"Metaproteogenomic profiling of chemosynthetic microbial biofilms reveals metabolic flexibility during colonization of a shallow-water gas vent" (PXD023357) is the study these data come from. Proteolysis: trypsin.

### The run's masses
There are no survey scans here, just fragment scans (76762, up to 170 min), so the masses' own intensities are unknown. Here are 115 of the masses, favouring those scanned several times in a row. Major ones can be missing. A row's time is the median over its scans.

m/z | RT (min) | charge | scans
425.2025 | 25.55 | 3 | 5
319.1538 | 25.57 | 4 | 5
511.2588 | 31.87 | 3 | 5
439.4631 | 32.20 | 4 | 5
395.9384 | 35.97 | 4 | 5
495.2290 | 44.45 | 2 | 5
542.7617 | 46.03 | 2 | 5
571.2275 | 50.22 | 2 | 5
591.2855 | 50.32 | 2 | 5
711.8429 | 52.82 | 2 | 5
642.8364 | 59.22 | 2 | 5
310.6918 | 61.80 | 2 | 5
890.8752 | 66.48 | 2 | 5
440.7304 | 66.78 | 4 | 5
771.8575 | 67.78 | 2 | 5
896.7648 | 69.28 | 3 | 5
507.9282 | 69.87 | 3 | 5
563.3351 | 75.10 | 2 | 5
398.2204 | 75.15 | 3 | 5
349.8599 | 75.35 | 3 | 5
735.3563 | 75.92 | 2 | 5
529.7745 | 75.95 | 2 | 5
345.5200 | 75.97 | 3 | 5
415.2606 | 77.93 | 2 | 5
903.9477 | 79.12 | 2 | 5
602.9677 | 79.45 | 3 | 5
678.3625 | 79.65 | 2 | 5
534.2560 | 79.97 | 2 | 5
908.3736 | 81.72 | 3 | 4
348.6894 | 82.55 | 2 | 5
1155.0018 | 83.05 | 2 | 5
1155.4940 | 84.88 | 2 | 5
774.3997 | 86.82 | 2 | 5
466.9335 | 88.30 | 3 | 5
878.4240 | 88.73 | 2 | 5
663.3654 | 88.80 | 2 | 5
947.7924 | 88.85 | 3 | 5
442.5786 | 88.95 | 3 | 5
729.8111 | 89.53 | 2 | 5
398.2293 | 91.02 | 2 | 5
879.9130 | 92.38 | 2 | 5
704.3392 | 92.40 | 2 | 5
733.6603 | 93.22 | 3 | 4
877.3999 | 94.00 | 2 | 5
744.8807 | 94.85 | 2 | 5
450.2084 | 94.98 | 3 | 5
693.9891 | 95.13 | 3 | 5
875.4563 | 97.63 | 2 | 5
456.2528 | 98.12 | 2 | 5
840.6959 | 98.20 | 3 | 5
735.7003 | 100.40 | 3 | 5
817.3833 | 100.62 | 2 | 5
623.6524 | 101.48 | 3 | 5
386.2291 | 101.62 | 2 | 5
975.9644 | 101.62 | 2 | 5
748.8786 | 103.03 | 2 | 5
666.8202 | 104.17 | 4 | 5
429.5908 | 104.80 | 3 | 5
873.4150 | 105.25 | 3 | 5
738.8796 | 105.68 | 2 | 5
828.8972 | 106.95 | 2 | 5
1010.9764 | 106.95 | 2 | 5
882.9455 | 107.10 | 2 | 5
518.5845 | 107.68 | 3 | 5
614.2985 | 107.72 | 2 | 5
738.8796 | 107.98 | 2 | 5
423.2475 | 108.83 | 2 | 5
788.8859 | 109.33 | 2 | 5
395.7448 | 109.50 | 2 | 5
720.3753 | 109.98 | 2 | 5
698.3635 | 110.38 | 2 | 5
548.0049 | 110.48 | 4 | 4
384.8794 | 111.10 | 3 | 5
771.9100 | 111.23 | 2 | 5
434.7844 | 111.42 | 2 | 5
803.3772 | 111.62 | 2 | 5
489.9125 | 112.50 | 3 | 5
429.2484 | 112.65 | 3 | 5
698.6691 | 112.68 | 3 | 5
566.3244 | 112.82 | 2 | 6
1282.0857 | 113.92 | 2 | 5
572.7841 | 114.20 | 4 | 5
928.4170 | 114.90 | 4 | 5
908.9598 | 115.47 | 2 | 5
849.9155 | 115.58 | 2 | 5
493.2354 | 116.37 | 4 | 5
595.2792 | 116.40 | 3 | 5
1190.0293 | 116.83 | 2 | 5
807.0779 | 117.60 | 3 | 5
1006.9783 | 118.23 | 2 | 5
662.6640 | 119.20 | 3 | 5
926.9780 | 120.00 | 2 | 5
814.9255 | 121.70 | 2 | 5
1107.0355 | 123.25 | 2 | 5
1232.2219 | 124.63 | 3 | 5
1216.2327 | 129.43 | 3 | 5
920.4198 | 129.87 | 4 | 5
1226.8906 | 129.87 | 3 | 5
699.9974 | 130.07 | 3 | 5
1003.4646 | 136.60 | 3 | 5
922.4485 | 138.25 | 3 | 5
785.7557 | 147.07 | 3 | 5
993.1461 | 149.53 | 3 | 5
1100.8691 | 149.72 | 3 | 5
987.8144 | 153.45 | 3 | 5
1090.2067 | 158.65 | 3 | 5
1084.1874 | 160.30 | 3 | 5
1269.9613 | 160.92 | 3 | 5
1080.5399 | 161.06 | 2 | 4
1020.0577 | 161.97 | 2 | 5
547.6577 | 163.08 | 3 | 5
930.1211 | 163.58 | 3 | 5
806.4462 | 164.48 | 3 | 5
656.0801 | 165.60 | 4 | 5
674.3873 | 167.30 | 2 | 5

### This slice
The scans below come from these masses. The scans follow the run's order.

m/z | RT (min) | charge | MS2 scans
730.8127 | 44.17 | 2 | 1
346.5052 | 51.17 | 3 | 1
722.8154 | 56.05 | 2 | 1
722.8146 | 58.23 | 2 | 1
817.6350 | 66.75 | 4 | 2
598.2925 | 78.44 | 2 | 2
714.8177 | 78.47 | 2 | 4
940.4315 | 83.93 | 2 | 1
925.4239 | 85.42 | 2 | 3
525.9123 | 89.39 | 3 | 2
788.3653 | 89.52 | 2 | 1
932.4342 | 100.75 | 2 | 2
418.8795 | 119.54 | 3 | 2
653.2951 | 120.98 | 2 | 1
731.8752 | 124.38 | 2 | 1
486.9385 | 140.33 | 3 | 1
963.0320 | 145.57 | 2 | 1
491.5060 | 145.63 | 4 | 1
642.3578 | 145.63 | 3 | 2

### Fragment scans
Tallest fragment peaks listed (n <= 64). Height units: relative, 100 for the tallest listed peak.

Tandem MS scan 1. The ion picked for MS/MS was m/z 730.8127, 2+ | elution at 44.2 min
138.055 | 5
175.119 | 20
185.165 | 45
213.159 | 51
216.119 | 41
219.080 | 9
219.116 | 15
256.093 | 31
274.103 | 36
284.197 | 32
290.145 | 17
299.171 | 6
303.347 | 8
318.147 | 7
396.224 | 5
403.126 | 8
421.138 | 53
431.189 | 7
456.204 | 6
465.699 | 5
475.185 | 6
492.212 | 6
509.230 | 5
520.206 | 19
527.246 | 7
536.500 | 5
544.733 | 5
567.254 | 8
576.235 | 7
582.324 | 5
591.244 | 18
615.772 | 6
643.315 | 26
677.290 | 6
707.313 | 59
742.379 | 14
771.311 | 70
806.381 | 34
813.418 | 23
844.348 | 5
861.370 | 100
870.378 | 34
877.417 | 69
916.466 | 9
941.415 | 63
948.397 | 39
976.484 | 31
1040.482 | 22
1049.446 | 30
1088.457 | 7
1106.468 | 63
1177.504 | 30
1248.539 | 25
Peak annotations: 175.12 y_1 | 771.31 y_7 | 870.38 y_8 | 941.42 y_9 | 1040.48 y_10 | 274.10 b_3 | 421.14 b_4 | 520.21 b_5 | 591.24 b_6 | 256.09 b_3-H2O | 403.13 b_4-H2O | 456.20 b_5-CH4SO | 527.25 b_6-CH4SO | 492.21 a_5 | 318.15 AM(ox)V internal
Candidate: DSAM(ox)VAVGM(diox)GMTSR, 20% or DSAM(ox)VAVGMGM(diox)TSR, 20%
Too few site-determining ions to place the modification firmly.

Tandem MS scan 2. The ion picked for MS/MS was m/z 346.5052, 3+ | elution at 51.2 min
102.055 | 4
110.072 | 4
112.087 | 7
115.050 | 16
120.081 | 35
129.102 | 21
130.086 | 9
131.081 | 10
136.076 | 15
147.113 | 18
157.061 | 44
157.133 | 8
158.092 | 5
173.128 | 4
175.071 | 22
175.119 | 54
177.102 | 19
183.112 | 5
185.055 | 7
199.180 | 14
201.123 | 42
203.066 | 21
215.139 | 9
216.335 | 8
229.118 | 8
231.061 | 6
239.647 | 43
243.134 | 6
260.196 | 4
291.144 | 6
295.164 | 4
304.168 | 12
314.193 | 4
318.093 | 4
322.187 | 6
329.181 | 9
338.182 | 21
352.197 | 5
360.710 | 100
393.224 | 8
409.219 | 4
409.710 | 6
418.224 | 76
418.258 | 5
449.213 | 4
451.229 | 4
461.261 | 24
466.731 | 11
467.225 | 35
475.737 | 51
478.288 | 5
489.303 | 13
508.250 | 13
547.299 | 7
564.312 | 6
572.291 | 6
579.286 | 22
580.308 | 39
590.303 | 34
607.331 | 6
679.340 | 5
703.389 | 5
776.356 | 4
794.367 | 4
Peak annotations: 175.12 y_1 | 478.29 y_3 | 239.65 y_3++ | 607.33 y_4 | 304.17 y_4++ | 360.71 y_5++ | 418.22 y_6++ | 475.74 y_7++ | 203.07 b_2 | 318.09 b_3 | 158.09 y_1-NH3 | 314.19 y_2-NH3 | 461.26 y_3-NH3 | 590.30 y_4-NH3 | 295.16 y_4-H2O++ | 703.39 y_5-NH3 | 352.20 y_5-NH3++ | 409.22 y_6-H2O++ | 409.71 y_6-NH3++ | 466.73 y_7-H2O++ | 467.23 y_7-NH3++ | 185.06 b_2-H2O | 175.07 a_2 | 201.12 DL-CO internal | 215.14 LE-CO internal | 229.12 DL internal | 231.06 DD internal | 243.13 LE internal | 102.06 immonium E | 112.09 immonium R-NH3 | 120.08 immonium F
Candidate: SDDLEFRR, 99%

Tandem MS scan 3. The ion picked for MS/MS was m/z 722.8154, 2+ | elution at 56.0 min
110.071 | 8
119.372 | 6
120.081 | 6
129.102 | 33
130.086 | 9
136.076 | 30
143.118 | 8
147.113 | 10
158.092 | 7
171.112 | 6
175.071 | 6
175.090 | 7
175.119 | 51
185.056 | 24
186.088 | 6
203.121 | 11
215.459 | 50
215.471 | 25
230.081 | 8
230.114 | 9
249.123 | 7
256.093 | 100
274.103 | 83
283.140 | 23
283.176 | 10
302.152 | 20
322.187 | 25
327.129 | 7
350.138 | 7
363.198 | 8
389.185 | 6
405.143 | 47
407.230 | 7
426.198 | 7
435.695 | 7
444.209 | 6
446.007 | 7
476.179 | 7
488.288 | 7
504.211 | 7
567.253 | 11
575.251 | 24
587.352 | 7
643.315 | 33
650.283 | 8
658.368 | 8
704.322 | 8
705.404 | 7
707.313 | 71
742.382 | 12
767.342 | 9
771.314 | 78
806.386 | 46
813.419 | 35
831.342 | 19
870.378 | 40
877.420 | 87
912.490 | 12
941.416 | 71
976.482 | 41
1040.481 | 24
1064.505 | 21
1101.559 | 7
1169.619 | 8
Peak annotations: 175.12 y_1 | 363.20 y_3 | 567.25 y_5 | 771.31 y_7 | 870.38 y_8 | 435.70 y_8++ | 941.42 y_9 | 1040.48 y_10 | 274.10 b_3 | 405.14 b_4 | 504.21 b_5 | 575.25 b_6 | 158.09 y_1-NH3 | 707.31 y_7-CH4SO | 806.39 y_8-CH4SO | 877.42 y_9-CH4SO | 976.48 y_10-CH4SO | 185.06 b_2-H2O | 256.09 b_3-H2O | 175.07 a_2 | 143.12 VA-CO internal | 171.11 VA internal | 302.15 AMV internal | 389.19 SAMV internal
Candidate: DSAMVAVGM(ox)GM(ox)TSR, 99%

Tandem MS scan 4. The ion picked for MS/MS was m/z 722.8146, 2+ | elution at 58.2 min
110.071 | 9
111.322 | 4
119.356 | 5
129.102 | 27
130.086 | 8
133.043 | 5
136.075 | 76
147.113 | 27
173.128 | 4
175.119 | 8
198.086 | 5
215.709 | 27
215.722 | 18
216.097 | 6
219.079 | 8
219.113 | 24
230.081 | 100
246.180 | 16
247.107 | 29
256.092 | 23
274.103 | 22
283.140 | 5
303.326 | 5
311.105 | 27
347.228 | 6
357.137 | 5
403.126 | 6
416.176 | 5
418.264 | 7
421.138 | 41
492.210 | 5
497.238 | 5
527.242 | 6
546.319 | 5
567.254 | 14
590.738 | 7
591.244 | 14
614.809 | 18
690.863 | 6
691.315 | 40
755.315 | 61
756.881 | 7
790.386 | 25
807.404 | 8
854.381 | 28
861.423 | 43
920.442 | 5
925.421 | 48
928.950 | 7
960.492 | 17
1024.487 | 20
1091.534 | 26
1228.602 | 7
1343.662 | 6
The same precursor as scan 3, but 2 min later. A modification may sit on another residue here, which would move the fragments between the two sites. The peaks in common include that scan's b_3, y_1 and y_5.
Peak annotations: 175.12 y_1 | 567.25 y_5 | 755.32 y_7 | 854.38 y_8 | 925.42 y_9 | 1024.49 y_10 | 274.10 b_3 | 421.14 b_4 | 591.24 b_6 | 691.32 y_7-CH4SO | 790.39 y_8-CH4SO | 861.42 y_9-CH4SO | 960.49 y_10-CH4SO | 256.09 b_3-H2O | 357.14 b_4-CH4SO | 403.13 b_4-H2O | 527.24 b_6-CH4SO
Candidate: DSAM(ox)VAVGMGM(ox)TSR, 98%

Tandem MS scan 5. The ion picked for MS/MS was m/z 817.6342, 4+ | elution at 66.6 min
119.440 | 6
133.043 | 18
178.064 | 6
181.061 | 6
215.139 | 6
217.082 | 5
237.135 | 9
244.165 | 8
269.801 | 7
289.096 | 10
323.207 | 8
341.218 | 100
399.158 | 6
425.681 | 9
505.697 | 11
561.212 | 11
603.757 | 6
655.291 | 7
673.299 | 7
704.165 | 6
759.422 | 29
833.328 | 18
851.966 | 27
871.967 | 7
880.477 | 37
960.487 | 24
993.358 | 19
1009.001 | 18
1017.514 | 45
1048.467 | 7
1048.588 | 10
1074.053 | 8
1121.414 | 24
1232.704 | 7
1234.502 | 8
Peak annotations: 244.17 y_2 | 341.22 y_3 | 237.14 b_2 | 673.30 b_6 | 833.33 b_7 | 993.36 b_8 | 1121.41 b_9 | 561.21 b_9++ | 1234.50 b_10 | 323.21 y_3-H2O | 655.29 b_6-H2O | 133.04 immonium C(cam)
Candidate: VHM(ox)TTSC(cam)C(cam)QINC(cam)GGQGDIAIN(deam)VQHVKPPK as its M+1 isotope, 40% or VHM(ox)TTSC(cam)C(cam)QIN(deam)C(cam)GGQGDIAINVQHVKPPK as its M+1 isotope, 25% or VHM(ox)TTSC(cam)C(cam)QINC(cam)GGQGDIAINVQ(deam)HVKPPK as its M+1 isotope, 10% or VHM(ox)TTSC(cam)C(cam)QINC(cam)GGQ(deam)GDIAINVQHVKPPK as its M+1 isotope, 10%

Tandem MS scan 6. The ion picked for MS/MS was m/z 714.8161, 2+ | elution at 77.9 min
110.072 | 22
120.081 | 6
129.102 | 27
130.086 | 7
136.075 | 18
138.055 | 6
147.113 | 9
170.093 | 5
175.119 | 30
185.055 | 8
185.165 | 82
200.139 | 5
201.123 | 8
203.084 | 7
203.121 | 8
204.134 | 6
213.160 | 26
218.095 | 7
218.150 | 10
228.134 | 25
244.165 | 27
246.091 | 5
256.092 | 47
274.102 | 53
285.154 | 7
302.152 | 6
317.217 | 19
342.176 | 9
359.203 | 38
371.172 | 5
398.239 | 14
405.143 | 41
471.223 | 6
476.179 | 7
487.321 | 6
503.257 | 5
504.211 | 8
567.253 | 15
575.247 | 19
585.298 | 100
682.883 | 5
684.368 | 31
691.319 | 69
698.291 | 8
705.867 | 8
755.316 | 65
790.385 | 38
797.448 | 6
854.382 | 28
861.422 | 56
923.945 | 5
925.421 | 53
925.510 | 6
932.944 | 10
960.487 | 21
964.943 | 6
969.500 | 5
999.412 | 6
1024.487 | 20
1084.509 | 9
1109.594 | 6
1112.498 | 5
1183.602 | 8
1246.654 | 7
Relative to scan 4, the neutral mass is about 16.00 Da lighter. Recurring here: that scan's b_3, y_1, y_5, y_7, y_8, y_9 and y_10. Moved by the same mass: scan 4's b_4 to 405.14, b_6 to 575.25.
Peak annotations: 175.12 y_1 | 567.25 y_5 | 698.29 y_6 | 755.32 y_7 | 854.38 y_8 | 925.42 y_9 | 1024.49 y_10 | 274.10 b_3 | 405.14 b_4 | 504.21 b_5 | 575.25 b_6 | 503.26 y_5-CH4SO | 691.32 y_7-CH4SO | 790.39 y_8-CH4SO | 861.42 y_9-CH4SO | 960.49 y_10-CH4SO | 185.06 b_2-H2O | 256.09 b_3-H2O | 228.13 AVG internal | 246.09 GMG internal | 302.15 AMV internal
Candidate: DSAMVAVGMGM(ox)TSR, 98%

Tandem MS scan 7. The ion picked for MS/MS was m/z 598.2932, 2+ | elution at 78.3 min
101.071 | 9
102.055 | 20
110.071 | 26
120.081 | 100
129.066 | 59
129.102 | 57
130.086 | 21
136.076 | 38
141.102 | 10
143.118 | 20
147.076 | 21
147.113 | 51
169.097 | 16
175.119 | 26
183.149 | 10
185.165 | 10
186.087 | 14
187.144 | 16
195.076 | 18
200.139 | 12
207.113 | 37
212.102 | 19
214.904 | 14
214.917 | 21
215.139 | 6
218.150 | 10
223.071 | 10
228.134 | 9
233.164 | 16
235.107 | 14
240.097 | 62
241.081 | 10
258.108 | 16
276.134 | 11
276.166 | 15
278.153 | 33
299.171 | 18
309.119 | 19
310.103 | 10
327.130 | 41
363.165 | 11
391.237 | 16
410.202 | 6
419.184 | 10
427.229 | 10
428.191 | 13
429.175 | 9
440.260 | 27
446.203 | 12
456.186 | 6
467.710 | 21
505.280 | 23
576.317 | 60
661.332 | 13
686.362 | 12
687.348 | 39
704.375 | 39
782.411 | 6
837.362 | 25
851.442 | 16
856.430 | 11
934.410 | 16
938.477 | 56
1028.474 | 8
Peak annotations: 147.11 y_1 | 278.15 y_2 | 391.24 y_3 | 505.28 y_4 | 576.32 y_5 | 704.38 y_6 | 851.44 y_7 | 938.48 y_8 | 258.11 b_2 | 129.10 y_1-H2O | 130.09 y_1-NH3 | 687.35 y_6-NH3 | 240.10 b_2-H2O | 241.08 b_2-NH3 | 327.13 b_3-H2O | 102.06 a_1 | 186.09 AN internal | 200.14 NL-CO internal | 207.11 SF-CO internal | 228.13 NL internal | 235.11 SF internal | 276.13 FQ internal | 299.17 ANL internal | 363.17 QSF internal | 427.23 QANL internal | 101.07 immonium Q | 120.08 immonium F
Candidate: EQSFQANLMK, 99%

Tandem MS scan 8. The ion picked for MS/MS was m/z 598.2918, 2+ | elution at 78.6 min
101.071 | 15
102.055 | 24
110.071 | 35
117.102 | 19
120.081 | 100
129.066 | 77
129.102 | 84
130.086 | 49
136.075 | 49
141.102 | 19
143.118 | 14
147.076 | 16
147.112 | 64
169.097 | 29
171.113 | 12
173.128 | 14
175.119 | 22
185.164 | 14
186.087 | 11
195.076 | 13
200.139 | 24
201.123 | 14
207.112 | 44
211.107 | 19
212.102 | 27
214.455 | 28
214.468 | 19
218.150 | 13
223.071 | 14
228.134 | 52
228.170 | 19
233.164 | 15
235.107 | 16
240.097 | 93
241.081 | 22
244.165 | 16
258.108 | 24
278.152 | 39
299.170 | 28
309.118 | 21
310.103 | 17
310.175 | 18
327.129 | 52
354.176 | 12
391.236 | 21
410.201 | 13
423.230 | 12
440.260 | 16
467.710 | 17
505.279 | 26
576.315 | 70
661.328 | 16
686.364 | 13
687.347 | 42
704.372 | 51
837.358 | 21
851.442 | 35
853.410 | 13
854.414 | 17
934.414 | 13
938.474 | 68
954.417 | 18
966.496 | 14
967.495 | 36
Same precursor as scan 7 and at about the same time. Shared peaks include scan 7's y_1, y_2, y_3, y_4, y_5, y_6, y_7 and y_8.
Peak annotations: 147.11 y_1 | 278.15 y_2 | 391.24 y_3 | 505.28 y_4 | 576.32 y_5 | 704.37 y_6 | 851.44 y_7 | 938.47 y_8 | 258.11 b_2 | 129.10 y_1-H2O | 130.09 y_1-NH3 | 687.35 y_6-NH3 | 240.10 b_2-H2O | 241.08 b_2-NH3 | 327.13 b_3-H2O | 102.06 a_1 | 186.09 AN internal | 200.14 NL-CO internal | 207.11 SF-CO internal | 228.13 NL internal | 235.11 SF internal | 299.17 ANL internal | 101.07 immonium Q | 120.08 immonium F
Candidate: EQSFQANLMK, 99%

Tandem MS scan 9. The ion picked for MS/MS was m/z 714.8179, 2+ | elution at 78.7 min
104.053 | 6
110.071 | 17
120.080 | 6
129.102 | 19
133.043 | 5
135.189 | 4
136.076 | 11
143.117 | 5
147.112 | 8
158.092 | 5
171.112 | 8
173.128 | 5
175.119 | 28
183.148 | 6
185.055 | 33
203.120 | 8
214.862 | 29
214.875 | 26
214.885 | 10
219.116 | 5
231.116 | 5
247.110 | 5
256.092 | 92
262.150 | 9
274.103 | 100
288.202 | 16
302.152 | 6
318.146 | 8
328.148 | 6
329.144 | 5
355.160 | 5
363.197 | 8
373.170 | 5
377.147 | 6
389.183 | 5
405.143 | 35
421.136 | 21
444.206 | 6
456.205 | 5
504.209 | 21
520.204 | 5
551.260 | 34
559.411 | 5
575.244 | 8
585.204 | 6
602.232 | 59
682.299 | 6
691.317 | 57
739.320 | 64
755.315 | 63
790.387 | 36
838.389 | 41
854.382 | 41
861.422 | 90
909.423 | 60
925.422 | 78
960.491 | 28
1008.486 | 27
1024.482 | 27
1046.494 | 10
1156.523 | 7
The same precursor as scan 6. A modification may sit on another residue here, which would move the fragments between the two sites. Recurring here: that scan's b_4, b_5, b_6, y_1, y_7, y_8, y_9 and y_10.
Peak annotations: 175.12 y_1 | 262.15 y_2 | 363.20 y_3 | 551.26 y_5 | 755.32 y_7 | 854.38 y_8 | 925.42 y_9 | 1024.48 y_10 | 274.10 b_3 | 405.14 b_4 | 504.21 b_5 | 575.24 b_6 | 158.09 y_1-NH3 | 691.32 y_7-CH4SO | 790.39 y_8-CH4SO | 861.42 y_9-CH4SO | 960.49 y_10-CH4SO | 185.06 b_2-H2O | 256.09 b_3-H2O | 377.15 a_4 | 143.12 VA-CO internal | 171.11 VA internal | 203.12 MV-CO internal | 231.12 MV internal | 302.15 AMV internal | 389.18 SAMV internal | 104.05 immonium M
Candidate: DSAMVAVGM(ox)GMTSR, 75% or DSAM(ox)VAVGMGMTSR, 20%
Too few site-determining ions to place the modification firmly.

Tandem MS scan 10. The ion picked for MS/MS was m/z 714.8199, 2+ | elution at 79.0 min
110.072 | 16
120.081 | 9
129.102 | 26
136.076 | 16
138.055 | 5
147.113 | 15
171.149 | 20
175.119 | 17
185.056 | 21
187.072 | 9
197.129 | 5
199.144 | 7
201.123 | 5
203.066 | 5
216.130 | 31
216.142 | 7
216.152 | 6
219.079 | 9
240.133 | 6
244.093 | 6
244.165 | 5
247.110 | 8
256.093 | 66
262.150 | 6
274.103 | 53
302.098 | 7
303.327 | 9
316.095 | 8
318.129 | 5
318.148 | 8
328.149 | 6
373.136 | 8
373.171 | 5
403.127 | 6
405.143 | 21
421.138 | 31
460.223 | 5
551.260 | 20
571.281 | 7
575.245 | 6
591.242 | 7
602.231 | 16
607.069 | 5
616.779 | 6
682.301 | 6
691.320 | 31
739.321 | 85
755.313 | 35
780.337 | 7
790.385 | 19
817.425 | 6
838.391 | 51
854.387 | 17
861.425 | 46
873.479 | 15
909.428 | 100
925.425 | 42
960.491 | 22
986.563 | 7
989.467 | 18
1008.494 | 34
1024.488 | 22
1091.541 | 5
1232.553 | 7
Against scan 4, the neutral mass is about 15.99 Da lighter. Recurring here: scan 4's b_3, b_4, b_6 and y_1. Shifted by that mass: scan 4's y_5 to 551.26, y_7 to 739.32, y_8 to 838.39, y_9 to 909.43, y_10 to 1008.49.
Peak annotations: 175.12 y_1 | 262.15 y_2 | 551.26 y_5 | 682.30 y_6 | 739.32 y_7 | 838.39 y_8 | 909.43 y_9 | 1008.49 y_10 | 203.07 b_2 | 274.10 b_3 | 421.14 b_4 | 591.24 b_6 | 185.06 b_2-H2O | 256.09 b_3-H2O | 403.13 b_4-H2O | 219.08 AM(ox) internal | 247.11 M(ox)V internal | 318.15 AM(ox)V internal
Candidate: DSAM(ox)VAVGMGMTSR, 99%

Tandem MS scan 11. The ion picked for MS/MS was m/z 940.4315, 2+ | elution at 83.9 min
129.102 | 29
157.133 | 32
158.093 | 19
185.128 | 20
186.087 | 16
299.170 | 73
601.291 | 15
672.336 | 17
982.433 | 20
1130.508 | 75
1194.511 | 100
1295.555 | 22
Peak annotations: 601.29 y_4 | 672.34 y_5 | 982.43 y_7 | 1194.51 y_9 | 1295.56 y_10 | 185.13 b_2 | 299.17 b_3 | 129.10 y_1-H2O | 1130.51 y_9-CH4SO | 157.13 a_2 | 158.09 NA-CO internal | 186.09 NA internal
Candidate: AINAGSATPDYM(ox)AYQYK, 90%

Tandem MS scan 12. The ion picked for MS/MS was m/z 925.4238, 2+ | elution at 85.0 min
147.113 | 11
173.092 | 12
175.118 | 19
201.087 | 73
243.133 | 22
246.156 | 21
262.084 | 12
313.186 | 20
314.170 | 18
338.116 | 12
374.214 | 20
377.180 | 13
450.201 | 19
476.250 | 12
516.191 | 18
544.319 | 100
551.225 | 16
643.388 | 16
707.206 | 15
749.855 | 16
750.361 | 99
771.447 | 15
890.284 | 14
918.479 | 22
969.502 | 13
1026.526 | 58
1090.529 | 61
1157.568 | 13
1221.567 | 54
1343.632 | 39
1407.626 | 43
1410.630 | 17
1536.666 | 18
Peak annotations: 175.12 y_1 | 246.16 y_2 | 374.21 y_3 | 544.32 y_5 | 643.39 y_6 | 771.45 y_7 | 918.48 y_8 | 1090.53 y_10 | 1221.57 y_11 | 1407.63 y_13 | 1536.67 y_14 | 201.09 b_2 | 314.17 b_3 | 1026.53 y_10-CH4SO | 1157.57 y_11-CH4SO | 1343.63 y_13-CH4SO | 173.09 a_2 | 243.13 EI internal | 313.19 LQA internal
Candidate: AEIEGEMGDM(ox)QVGLQAR, 99%

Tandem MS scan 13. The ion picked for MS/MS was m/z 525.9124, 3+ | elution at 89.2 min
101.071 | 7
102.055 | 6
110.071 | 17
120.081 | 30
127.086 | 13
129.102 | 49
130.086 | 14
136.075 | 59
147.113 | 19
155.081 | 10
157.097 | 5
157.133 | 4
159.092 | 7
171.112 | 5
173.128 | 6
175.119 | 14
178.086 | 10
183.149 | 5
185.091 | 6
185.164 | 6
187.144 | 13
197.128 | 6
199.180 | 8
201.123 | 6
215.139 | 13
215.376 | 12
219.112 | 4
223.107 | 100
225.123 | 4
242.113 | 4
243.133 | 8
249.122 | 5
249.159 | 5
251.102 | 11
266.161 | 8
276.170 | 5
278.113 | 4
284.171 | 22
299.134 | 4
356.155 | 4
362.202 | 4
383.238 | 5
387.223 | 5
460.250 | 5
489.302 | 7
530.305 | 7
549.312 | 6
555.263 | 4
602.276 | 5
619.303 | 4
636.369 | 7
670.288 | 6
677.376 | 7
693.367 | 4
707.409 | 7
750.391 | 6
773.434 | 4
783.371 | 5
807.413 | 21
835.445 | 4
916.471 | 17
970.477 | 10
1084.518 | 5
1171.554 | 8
Peak annotations: 147.11 y_1 | 284.17 y_2 | 383.24 y_3 | 530.31 y_4 | 693.37 y_5 | 750.39 y_6 | 807.41 y_7 | 970.48 y_8 | 1084.52 y_9 | 1171.55 y_10 | 251.10 b_2 | 129.10 y_1-H2O | 130.09 y_1-NH3 | 266.16 y_2-H2O | 223.11 a_2 | 127.09 GP-CO internal | 155.08 GP internal | 157.10 PS-CO internal | 185.09 PS internal | 242.11 GPS internal | 278.11 NY internal | 299.13 PSN internal | 356.16 GPSN internal | 110.07 immonium H | 120.08 immonium F | 136.08 immonium Y
Candidate: SYGPSNYGGYFVHK, 99%

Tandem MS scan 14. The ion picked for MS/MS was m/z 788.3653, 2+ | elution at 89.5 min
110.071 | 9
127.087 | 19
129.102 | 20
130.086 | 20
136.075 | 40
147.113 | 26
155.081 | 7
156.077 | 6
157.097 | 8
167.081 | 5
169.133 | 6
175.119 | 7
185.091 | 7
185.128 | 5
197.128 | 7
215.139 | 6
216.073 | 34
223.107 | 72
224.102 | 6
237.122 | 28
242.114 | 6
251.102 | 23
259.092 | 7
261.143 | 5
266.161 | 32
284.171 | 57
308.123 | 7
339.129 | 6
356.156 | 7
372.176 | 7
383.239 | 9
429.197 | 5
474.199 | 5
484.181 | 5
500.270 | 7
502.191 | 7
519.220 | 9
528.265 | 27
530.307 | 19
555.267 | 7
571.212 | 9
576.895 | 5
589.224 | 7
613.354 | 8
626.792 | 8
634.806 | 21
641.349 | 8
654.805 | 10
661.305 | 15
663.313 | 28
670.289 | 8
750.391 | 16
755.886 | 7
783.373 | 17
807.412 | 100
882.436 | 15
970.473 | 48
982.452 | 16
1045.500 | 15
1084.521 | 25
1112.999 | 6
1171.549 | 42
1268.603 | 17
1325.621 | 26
Same neutral mass as scan 13, at another charge and at about the same time. The peaks in common include scan 13's y_2, y_3, y_4, y_6, y_7, y_8, y_9 and y_10.
Peak annotations: 147.11 y_1 | 284.17 y_2 | 383.24 y_3 | 530.31 y_4 | 750.39 y_6 | 807.41 y_7 | 970.47 y_8 | 1084.52 y_9 | 1171.55 y_10 | 1268.60 y_11 | 634.81 y_11++ | 1325.62 y_12 | 663.31 y_12++ | 251.10 b_2 | 308.12 b_3 | 129.10 y_1-H2O | 130.09 y_1-NH3 | 266.16 y_2-H2O | 654.81 y_12-NH3++ | 474.20 b_5-H2O | 589.22 b_6-NH3 | 223.11 a_2 | 127.09 GP-CO internal | 155.08 GP internal | 157.10 PS-CO internal | 167.08 PS-H2O internal | 185.09 PS internal | 224.10 GPS-H2O internal | 242.11 GPS internal | 356.16 GPSN internal | 519.22 PSNYG internal | 110.07 immonium H | 136.08 immonium Y
Candidate: SYGPSNYGGYFVHK, 99%

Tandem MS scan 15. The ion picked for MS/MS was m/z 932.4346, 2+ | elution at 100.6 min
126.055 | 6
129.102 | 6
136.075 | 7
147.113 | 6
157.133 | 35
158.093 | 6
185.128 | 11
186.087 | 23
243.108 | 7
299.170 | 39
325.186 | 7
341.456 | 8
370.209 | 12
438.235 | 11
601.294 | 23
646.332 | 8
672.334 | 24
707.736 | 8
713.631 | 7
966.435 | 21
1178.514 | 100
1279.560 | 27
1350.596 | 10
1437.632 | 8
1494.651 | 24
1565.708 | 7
Against scan 11, the neutral mass is about 15.99 Da lighter. The peaks in common include that scan's b_2, b_3, y_4 and y_5. Moved by the same mass: scan 11's y_7 to 966.44, y_9 to 1178.51, y_10 to 1279.56.
Peak annotations: 147.11 y_1 | 438.24 y_3 | 601.29 y_4 | 672.33 y_5 | 966.44 y_7 | 1178.51 y_9 | 1279.56 y_10 | 1350.60 y_11 | 1437.63 y_12 | 1494.65 y_13 | 1565.71 y_14 | 185.13 b_2 | 299.17 b_3 | 370.21 b_4 | 129.10 y_1-H2O | 157.13 a_2 | 158.09 NA-CO internal | 186.09 NA internal | 243.11 NAG internal | 136.08 immonium Y
Candidate: AINAGSATPDYMAYQYK, 99%

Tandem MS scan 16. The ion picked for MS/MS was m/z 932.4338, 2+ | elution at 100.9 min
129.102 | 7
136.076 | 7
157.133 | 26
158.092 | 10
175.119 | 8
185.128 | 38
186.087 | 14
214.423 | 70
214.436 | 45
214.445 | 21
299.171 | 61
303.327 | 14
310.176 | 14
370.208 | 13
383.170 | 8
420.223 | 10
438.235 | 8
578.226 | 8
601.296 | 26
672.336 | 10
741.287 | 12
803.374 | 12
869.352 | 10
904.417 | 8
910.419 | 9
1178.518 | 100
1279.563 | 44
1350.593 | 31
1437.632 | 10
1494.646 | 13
The same precursor as scan 15 and at about the same time. Recurring here: that scan's y_3, y_4, y_5, y_9, y_10, y_11, y_12 and y_13.
Peak annotations: 310.18 y_2 | 438.24 y_3 | 601.30 y_4 | 672.34 y_5 | 803.37 y_6 | 1178.52 y_9 | 1279.56 y_10 | 1350.59 y_11 | 1437.63 y_12 | 1494.65 y_13 | 185.13 b_2 | 299.17 b_3 | 370.21 b_4 | 129.10 y_1-H2O | 420.22 y_3-H2O | 157.13 a_2 | 158.09 NA-CO internal | 186.09 NA internal | 578.23 PDYMA internal | 741.29 PDYMAY internal | 136.08 immonium Y
Candidate: AINAGSATPDYMAYQYK, 99%

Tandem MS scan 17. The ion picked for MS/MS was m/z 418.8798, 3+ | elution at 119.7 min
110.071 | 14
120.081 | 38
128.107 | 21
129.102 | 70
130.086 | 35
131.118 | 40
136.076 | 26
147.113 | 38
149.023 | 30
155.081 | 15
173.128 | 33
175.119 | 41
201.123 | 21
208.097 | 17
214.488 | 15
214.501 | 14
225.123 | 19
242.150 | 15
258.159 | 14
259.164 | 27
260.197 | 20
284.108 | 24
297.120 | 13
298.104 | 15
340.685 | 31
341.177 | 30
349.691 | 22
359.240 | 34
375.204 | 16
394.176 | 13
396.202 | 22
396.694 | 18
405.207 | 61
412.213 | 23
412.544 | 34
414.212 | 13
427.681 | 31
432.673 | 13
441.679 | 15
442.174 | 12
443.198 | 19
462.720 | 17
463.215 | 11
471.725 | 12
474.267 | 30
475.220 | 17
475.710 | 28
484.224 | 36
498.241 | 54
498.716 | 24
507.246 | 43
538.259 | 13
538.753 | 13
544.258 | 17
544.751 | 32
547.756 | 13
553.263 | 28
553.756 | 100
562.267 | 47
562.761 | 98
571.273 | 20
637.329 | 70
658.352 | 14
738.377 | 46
Peak annotations: 147.11 y_1 | 260.20 y_2 | 414.21 y_7++ | 471.73 y_8++ | 507.25 y_9++ | 571.27 y_10++ | 242.15 b_2 | 129.10 y_1-H2O | 130.09 y_1-NH3 | 405.21 y_7-H2O++ | 462.72 y_8-H2O++ | 463.22 y_8-NH3++ | 498.24 y_9-H2O++ | 562.27 y_10-H2O++ | 562.76 y_10-NH3++ | 225.12 b_2-NH3
Candidate: LQADEISSIIK and a calcium ion in place of two protons (+37.947 Da), position not fixed by the fragments, 80% or IQADEISSIIK with a calcium ion in place of two protons (+37.947 Da); the site is not settled, 10%
The I/L forms fit the peaks equally well.

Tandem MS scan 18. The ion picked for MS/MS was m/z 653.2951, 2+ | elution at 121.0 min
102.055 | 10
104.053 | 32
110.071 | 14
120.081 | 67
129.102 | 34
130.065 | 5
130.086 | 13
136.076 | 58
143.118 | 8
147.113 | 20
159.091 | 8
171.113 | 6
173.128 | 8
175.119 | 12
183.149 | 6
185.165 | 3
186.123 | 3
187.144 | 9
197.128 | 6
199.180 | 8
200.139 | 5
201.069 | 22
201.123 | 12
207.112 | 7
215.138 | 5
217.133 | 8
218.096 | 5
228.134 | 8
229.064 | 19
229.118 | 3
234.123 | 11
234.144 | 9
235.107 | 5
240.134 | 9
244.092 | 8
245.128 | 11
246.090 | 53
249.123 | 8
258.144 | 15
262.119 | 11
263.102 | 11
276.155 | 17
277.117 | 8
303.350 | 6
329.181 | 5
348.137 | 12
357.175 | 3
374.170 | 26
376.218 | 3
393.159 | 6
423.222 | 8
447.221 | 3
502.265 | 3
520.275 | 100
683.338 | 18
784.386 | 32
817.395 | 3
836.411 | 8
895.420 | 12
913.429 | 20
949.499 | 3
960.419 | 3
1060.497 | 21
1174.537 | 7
Peak annotations: 147.11 y_1 | 276.16 y_2 | 423.22 y_3 | 520.28 y_4 | 683.34 y_5 | 784.39 y_6 | 913.43 y_7 | 1060.50 y_8 | 1174.54 y_9 | 246.09 b_2 | 393.16 b_3 | 129.10 y_1-H2O | 130.09 y_1-NH3 | 258.14 y_2-H2O | 502.27 y_4-H2O | 895.42 y_7-H2O | 229.06 b_2-NH3 | 218.10 a_2 | 217.13 PF-CO internal | 234.12 NF-CO internal | 245.13 PF internal | 249.12 FE-CO internal | 262.12 NF internal | 277.12 FE internal | 374.17 PFE internal | 102.06 immonium E | 104.05 immonium M | 120.08 immonium F | 136.08 immonium Y
Candidate: MNFETYPFEK, 99%

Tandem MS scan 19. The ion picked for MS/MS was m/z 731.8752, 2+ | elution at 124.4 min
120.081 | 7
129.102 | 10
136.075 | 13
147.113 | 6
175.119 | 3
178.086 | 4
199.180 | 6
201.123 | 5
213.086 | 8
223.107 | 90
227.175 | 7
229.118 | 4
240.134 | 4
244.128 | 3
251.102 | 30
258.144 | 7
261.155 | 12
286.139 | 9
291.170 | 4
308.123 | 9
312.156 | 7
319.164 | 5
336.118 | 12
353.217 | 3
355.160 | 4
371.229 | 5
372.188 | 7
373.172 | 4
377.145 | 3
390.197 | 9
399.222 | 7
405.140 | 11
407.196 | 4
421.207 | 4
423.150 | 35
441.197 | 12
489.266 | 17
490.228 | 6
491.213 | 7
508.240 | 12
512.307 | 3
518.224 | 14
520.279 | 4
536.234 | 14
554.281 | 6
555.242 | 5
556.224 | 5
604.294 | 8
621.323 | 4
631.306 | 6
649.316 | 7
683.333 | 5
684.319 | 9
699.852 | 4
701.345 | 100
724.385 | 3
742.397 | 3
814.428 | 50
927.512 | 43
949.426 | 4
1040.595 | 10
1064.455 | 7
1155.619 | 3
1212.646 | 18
Peak annotations: -
Candidate: unidentified

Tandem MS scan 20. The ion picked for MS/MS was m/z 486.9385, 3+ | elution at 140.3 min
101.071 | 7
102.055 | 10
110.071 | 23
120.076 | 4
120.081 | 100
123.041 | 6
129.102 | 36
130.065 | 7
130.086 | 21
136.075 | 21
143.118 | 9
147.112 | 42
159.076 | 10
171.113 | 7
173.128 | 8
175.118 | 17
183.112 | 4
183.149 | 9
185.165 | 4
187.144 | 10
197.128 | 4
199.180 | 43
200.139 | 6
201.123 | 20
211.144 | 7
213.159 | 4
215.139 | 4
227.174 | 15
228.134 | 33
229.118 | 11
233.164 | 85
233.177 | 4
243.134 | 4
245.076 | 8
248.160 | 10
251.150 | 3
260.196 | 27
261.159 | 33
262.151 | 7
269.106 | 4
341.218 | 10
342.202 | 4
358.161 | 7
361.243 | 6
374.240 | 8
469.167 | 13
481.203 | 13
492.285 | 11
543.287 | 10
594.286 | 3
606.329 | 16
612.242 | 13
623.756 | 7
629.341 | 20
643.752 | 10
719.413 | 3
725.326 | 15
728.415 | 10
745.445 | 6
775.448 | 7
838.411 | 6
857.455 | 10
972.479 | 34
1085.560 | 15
Peak annotations: 147.11 y_1 | 248.16 y_2 | 361.24 y_3 | 492.29 y_4 | 629.34 y_5 | 728.42 y_6 | 857.46 y_7 | 972.48 y_8 | 1085.56 y_9 | 543.29 y_9++ | 261.16 b_2 | 374.24 b_3 | 606.33 b_10++ | 129.10 y_1-H2O | 130.09 y_1-NH3 | 233.16 a_2 | 187.14 LT-CO internal | 197.13 LT-H2O internal | 199.18 II-CO internal | 201.12 ID-CO internal | 215.14 LT internal | 227.17 II internal | 229.12 ID internal | 245.08 DE internal | 269.11 HM internal | 342.20 IID internal | 358.16 IDE internal | 481.20 DEVH internal | 102.06 immonium E | 110.07 immonium H | 120.08 immonium F
Candidate: IFIIDEVHMLTK, 99%

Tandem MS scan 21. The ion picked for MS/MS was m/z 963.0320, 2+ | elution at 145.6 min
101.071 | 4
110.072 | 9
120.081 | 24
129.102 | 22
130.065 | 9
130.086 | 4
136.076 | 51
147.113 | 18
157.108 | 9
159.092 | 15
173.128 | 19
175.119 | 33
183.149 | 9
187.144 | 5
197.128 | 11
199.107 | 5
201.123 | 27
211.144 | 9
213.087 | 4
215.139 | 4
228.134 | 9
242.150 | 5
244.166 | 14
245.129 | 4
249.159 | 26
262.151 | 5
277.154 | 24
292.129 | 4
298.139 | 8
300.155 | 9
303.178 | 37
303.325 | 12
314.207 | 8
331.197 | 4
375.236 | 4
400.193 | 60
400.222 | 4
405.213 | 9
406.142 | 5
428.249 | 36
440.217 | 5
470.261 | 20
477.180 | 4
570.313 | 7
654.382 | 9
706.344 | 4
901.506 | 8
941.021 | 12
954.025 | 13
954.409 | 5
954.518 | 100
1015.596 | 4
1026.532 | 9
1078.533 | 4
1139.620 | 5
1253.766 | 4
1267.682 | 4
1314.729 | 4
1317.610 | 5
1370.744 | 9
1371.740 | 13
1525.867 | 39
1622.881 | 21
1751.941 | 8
Peak annotations: 175.12 y_1 | 303.18 y_2 | 1253.77 y_11 | 1525.87 y_14 | 400.19 b_3 | 1026.53 b_10 | 1139.62 b_11 | 570.31 b_11++ | 1267.68 b_12 | 1622.88 b_15 | 157.11 y_1-H2O | 1751.94 y_16-NH3 | 954.03 p-H2O++ | 954.52 p-NH3++ | 242.15 GAI internal | 101.07 immonium Q
Candidate: RQDGNTGAILIQLLEQR, 90%

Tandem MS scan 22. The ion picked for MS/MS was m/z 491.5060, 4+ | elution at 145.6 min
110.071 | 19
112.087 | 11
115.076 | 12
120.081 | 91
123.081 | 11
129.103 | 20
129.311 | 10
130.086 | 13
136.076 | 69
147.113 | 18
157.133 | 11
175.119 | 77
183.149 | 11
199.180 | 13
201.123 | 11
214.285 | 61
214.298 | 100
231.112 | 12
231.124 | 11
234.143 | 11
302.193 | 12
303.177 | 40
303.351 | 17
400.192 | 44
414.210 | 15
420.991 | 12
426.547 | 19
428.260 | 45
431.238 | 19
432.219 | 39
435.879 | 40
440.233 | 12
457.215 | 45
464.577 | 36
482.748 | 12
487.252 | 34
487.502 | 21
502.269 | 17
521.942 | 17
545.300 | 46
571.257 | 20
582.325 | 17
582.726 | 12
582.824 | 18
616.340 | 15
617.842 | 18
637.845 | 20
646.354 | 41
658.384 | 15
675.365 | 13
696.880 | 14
Peak annotations: -
Candidate: no reliable match

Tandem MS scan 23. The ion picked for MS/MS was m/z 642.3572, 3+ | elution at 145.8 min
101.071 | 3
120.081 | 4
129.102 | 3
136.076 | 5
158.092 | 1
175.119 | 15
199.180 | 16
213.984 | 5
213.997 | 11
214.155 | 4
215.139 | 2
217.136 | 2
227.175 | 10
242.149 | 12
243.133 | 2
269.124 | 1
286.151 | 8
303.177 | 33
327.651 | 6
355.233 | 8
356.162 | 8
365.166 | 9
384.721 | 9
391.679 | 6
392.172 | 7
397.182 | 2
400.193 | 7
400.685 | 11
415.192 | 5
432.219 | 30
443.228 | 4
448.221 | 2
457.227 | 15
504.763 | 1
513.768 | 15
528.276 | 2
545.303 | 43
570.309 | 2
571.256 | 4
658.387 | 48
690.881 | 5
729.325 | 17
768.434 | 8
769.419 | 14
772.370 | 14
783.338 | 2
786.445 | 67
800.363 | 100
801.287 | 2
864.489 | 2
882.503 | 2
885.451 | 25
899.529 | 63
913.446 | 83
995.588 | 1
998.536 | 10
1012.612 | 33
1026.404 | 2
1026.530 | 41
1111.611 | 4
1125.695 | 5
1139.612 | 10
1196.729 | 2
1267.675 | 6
The same neutral mass as scan 21, in a different charge state and at about the same time. Recurring here: scan 21's b_3, b_10, b_11, b_11++, b_12, y_1 and y_2.
Peak annotations: 175.12 y_1 | 303.18 y_2 | 432.22 y_3 | 545.30 y_4 | 658.39 y_5 | 786.45 y_6 | 899.53 y_7 | 1012.61 y_8 | 1125.70 y_9 | 1196.73 y_10 | 400.19 b_3 | 571.26 b_5 | 729.33 b_7 | 365.17 b_7++ | 800.36 b_8 | 400.69 b_8++ | 913.45 b_9 | 457.23 b_9++ | 1026.53 b_10 | 513.77 b_10++ | 1139.61 b_11 | 570.31 b_11++ | 1267.68 b_12 | 690.88 b_13++ | 158.09 y_1-NH3 | 286.15 y_2-NH3 | 415.19 y_3-NH3 | 528.28 y_4-NH3 | 768.43 y_6-H2O | 769.42 y_6-NH3 | 384.72 y_6-H2O++ | 882.50 y_7-NH3 | 995.59 y_8-NH3 | 327.65 b_6-H2O++ | 356.16 b_7-H2O++ | 783.34 b_8-NH3 | 391.68 b_8-H2O++ | 392.17 b_8-NH3++ | 448.22 b_9-H2O++ | 504.76 b_10-H2O++ | 772.37 a_8 | 885.45 a_9 | 998.54 a_10 | 199.18 IL-CO internal | 214.16 IQ-CO internal | 215.14 LE-CO internal | 227.18 IL internal | 242.15 IQ internal | 243.13 LE internal | 355.23 LIQ internal | 101.07 immonium Q
Candidate: RQDGNTGAILIQLLEQR, 99%

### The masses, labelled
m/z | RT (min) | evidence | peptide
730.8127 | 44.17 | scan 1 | DSAM(ox)VAVGM(diox)GMTSR (only a guess)
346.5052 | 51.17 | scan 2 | SDDLEFRR
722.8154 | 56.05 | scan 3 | DSAMVAVGM(ox)GM(ox)TSR
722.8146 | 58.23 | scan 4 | DSAM(ox)VAVGMGM(ox)TSR
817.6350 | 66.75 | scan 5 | VHM(ox)TTSC(cam)C(cam)QINC(cam)GGQGDIAIN(deam)VQHVKPPK as its M+1 isotope (uncertain)
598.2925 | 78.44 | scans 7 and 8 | EQSFQANLMK
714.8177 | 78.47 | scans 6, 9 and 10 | DSAM(ox)VAVGMGMTSR
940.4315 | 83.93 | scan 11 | AINAGSATPDYM(ox)AYQYK
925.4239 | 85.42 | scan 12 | AEIEGEMGDM(ox)QVGLQAR
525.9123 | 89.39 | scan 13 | SYGPSNYGGYFVHK
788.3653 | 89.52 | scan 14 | SYGPSNYGGYFVHK
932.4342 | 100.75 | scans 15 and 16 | AINAGSATPDYMAYQYK
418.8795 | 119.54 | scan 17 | LQADEISSIIK plus a calcium ion in place of two protons (+37.947 Da), site not determined (I or L uncertain)
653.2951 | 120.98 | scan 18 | MNFETYPFEK
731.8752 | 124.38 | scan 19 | unknown
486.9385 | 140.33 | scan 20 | IFIIDEVHMLTK
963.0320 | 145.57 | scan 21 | RQDGNTGAILIQLLEQR
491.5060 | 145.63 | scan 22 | unknown
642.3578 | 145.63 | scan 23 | RQDGNTGAILIQLLEQR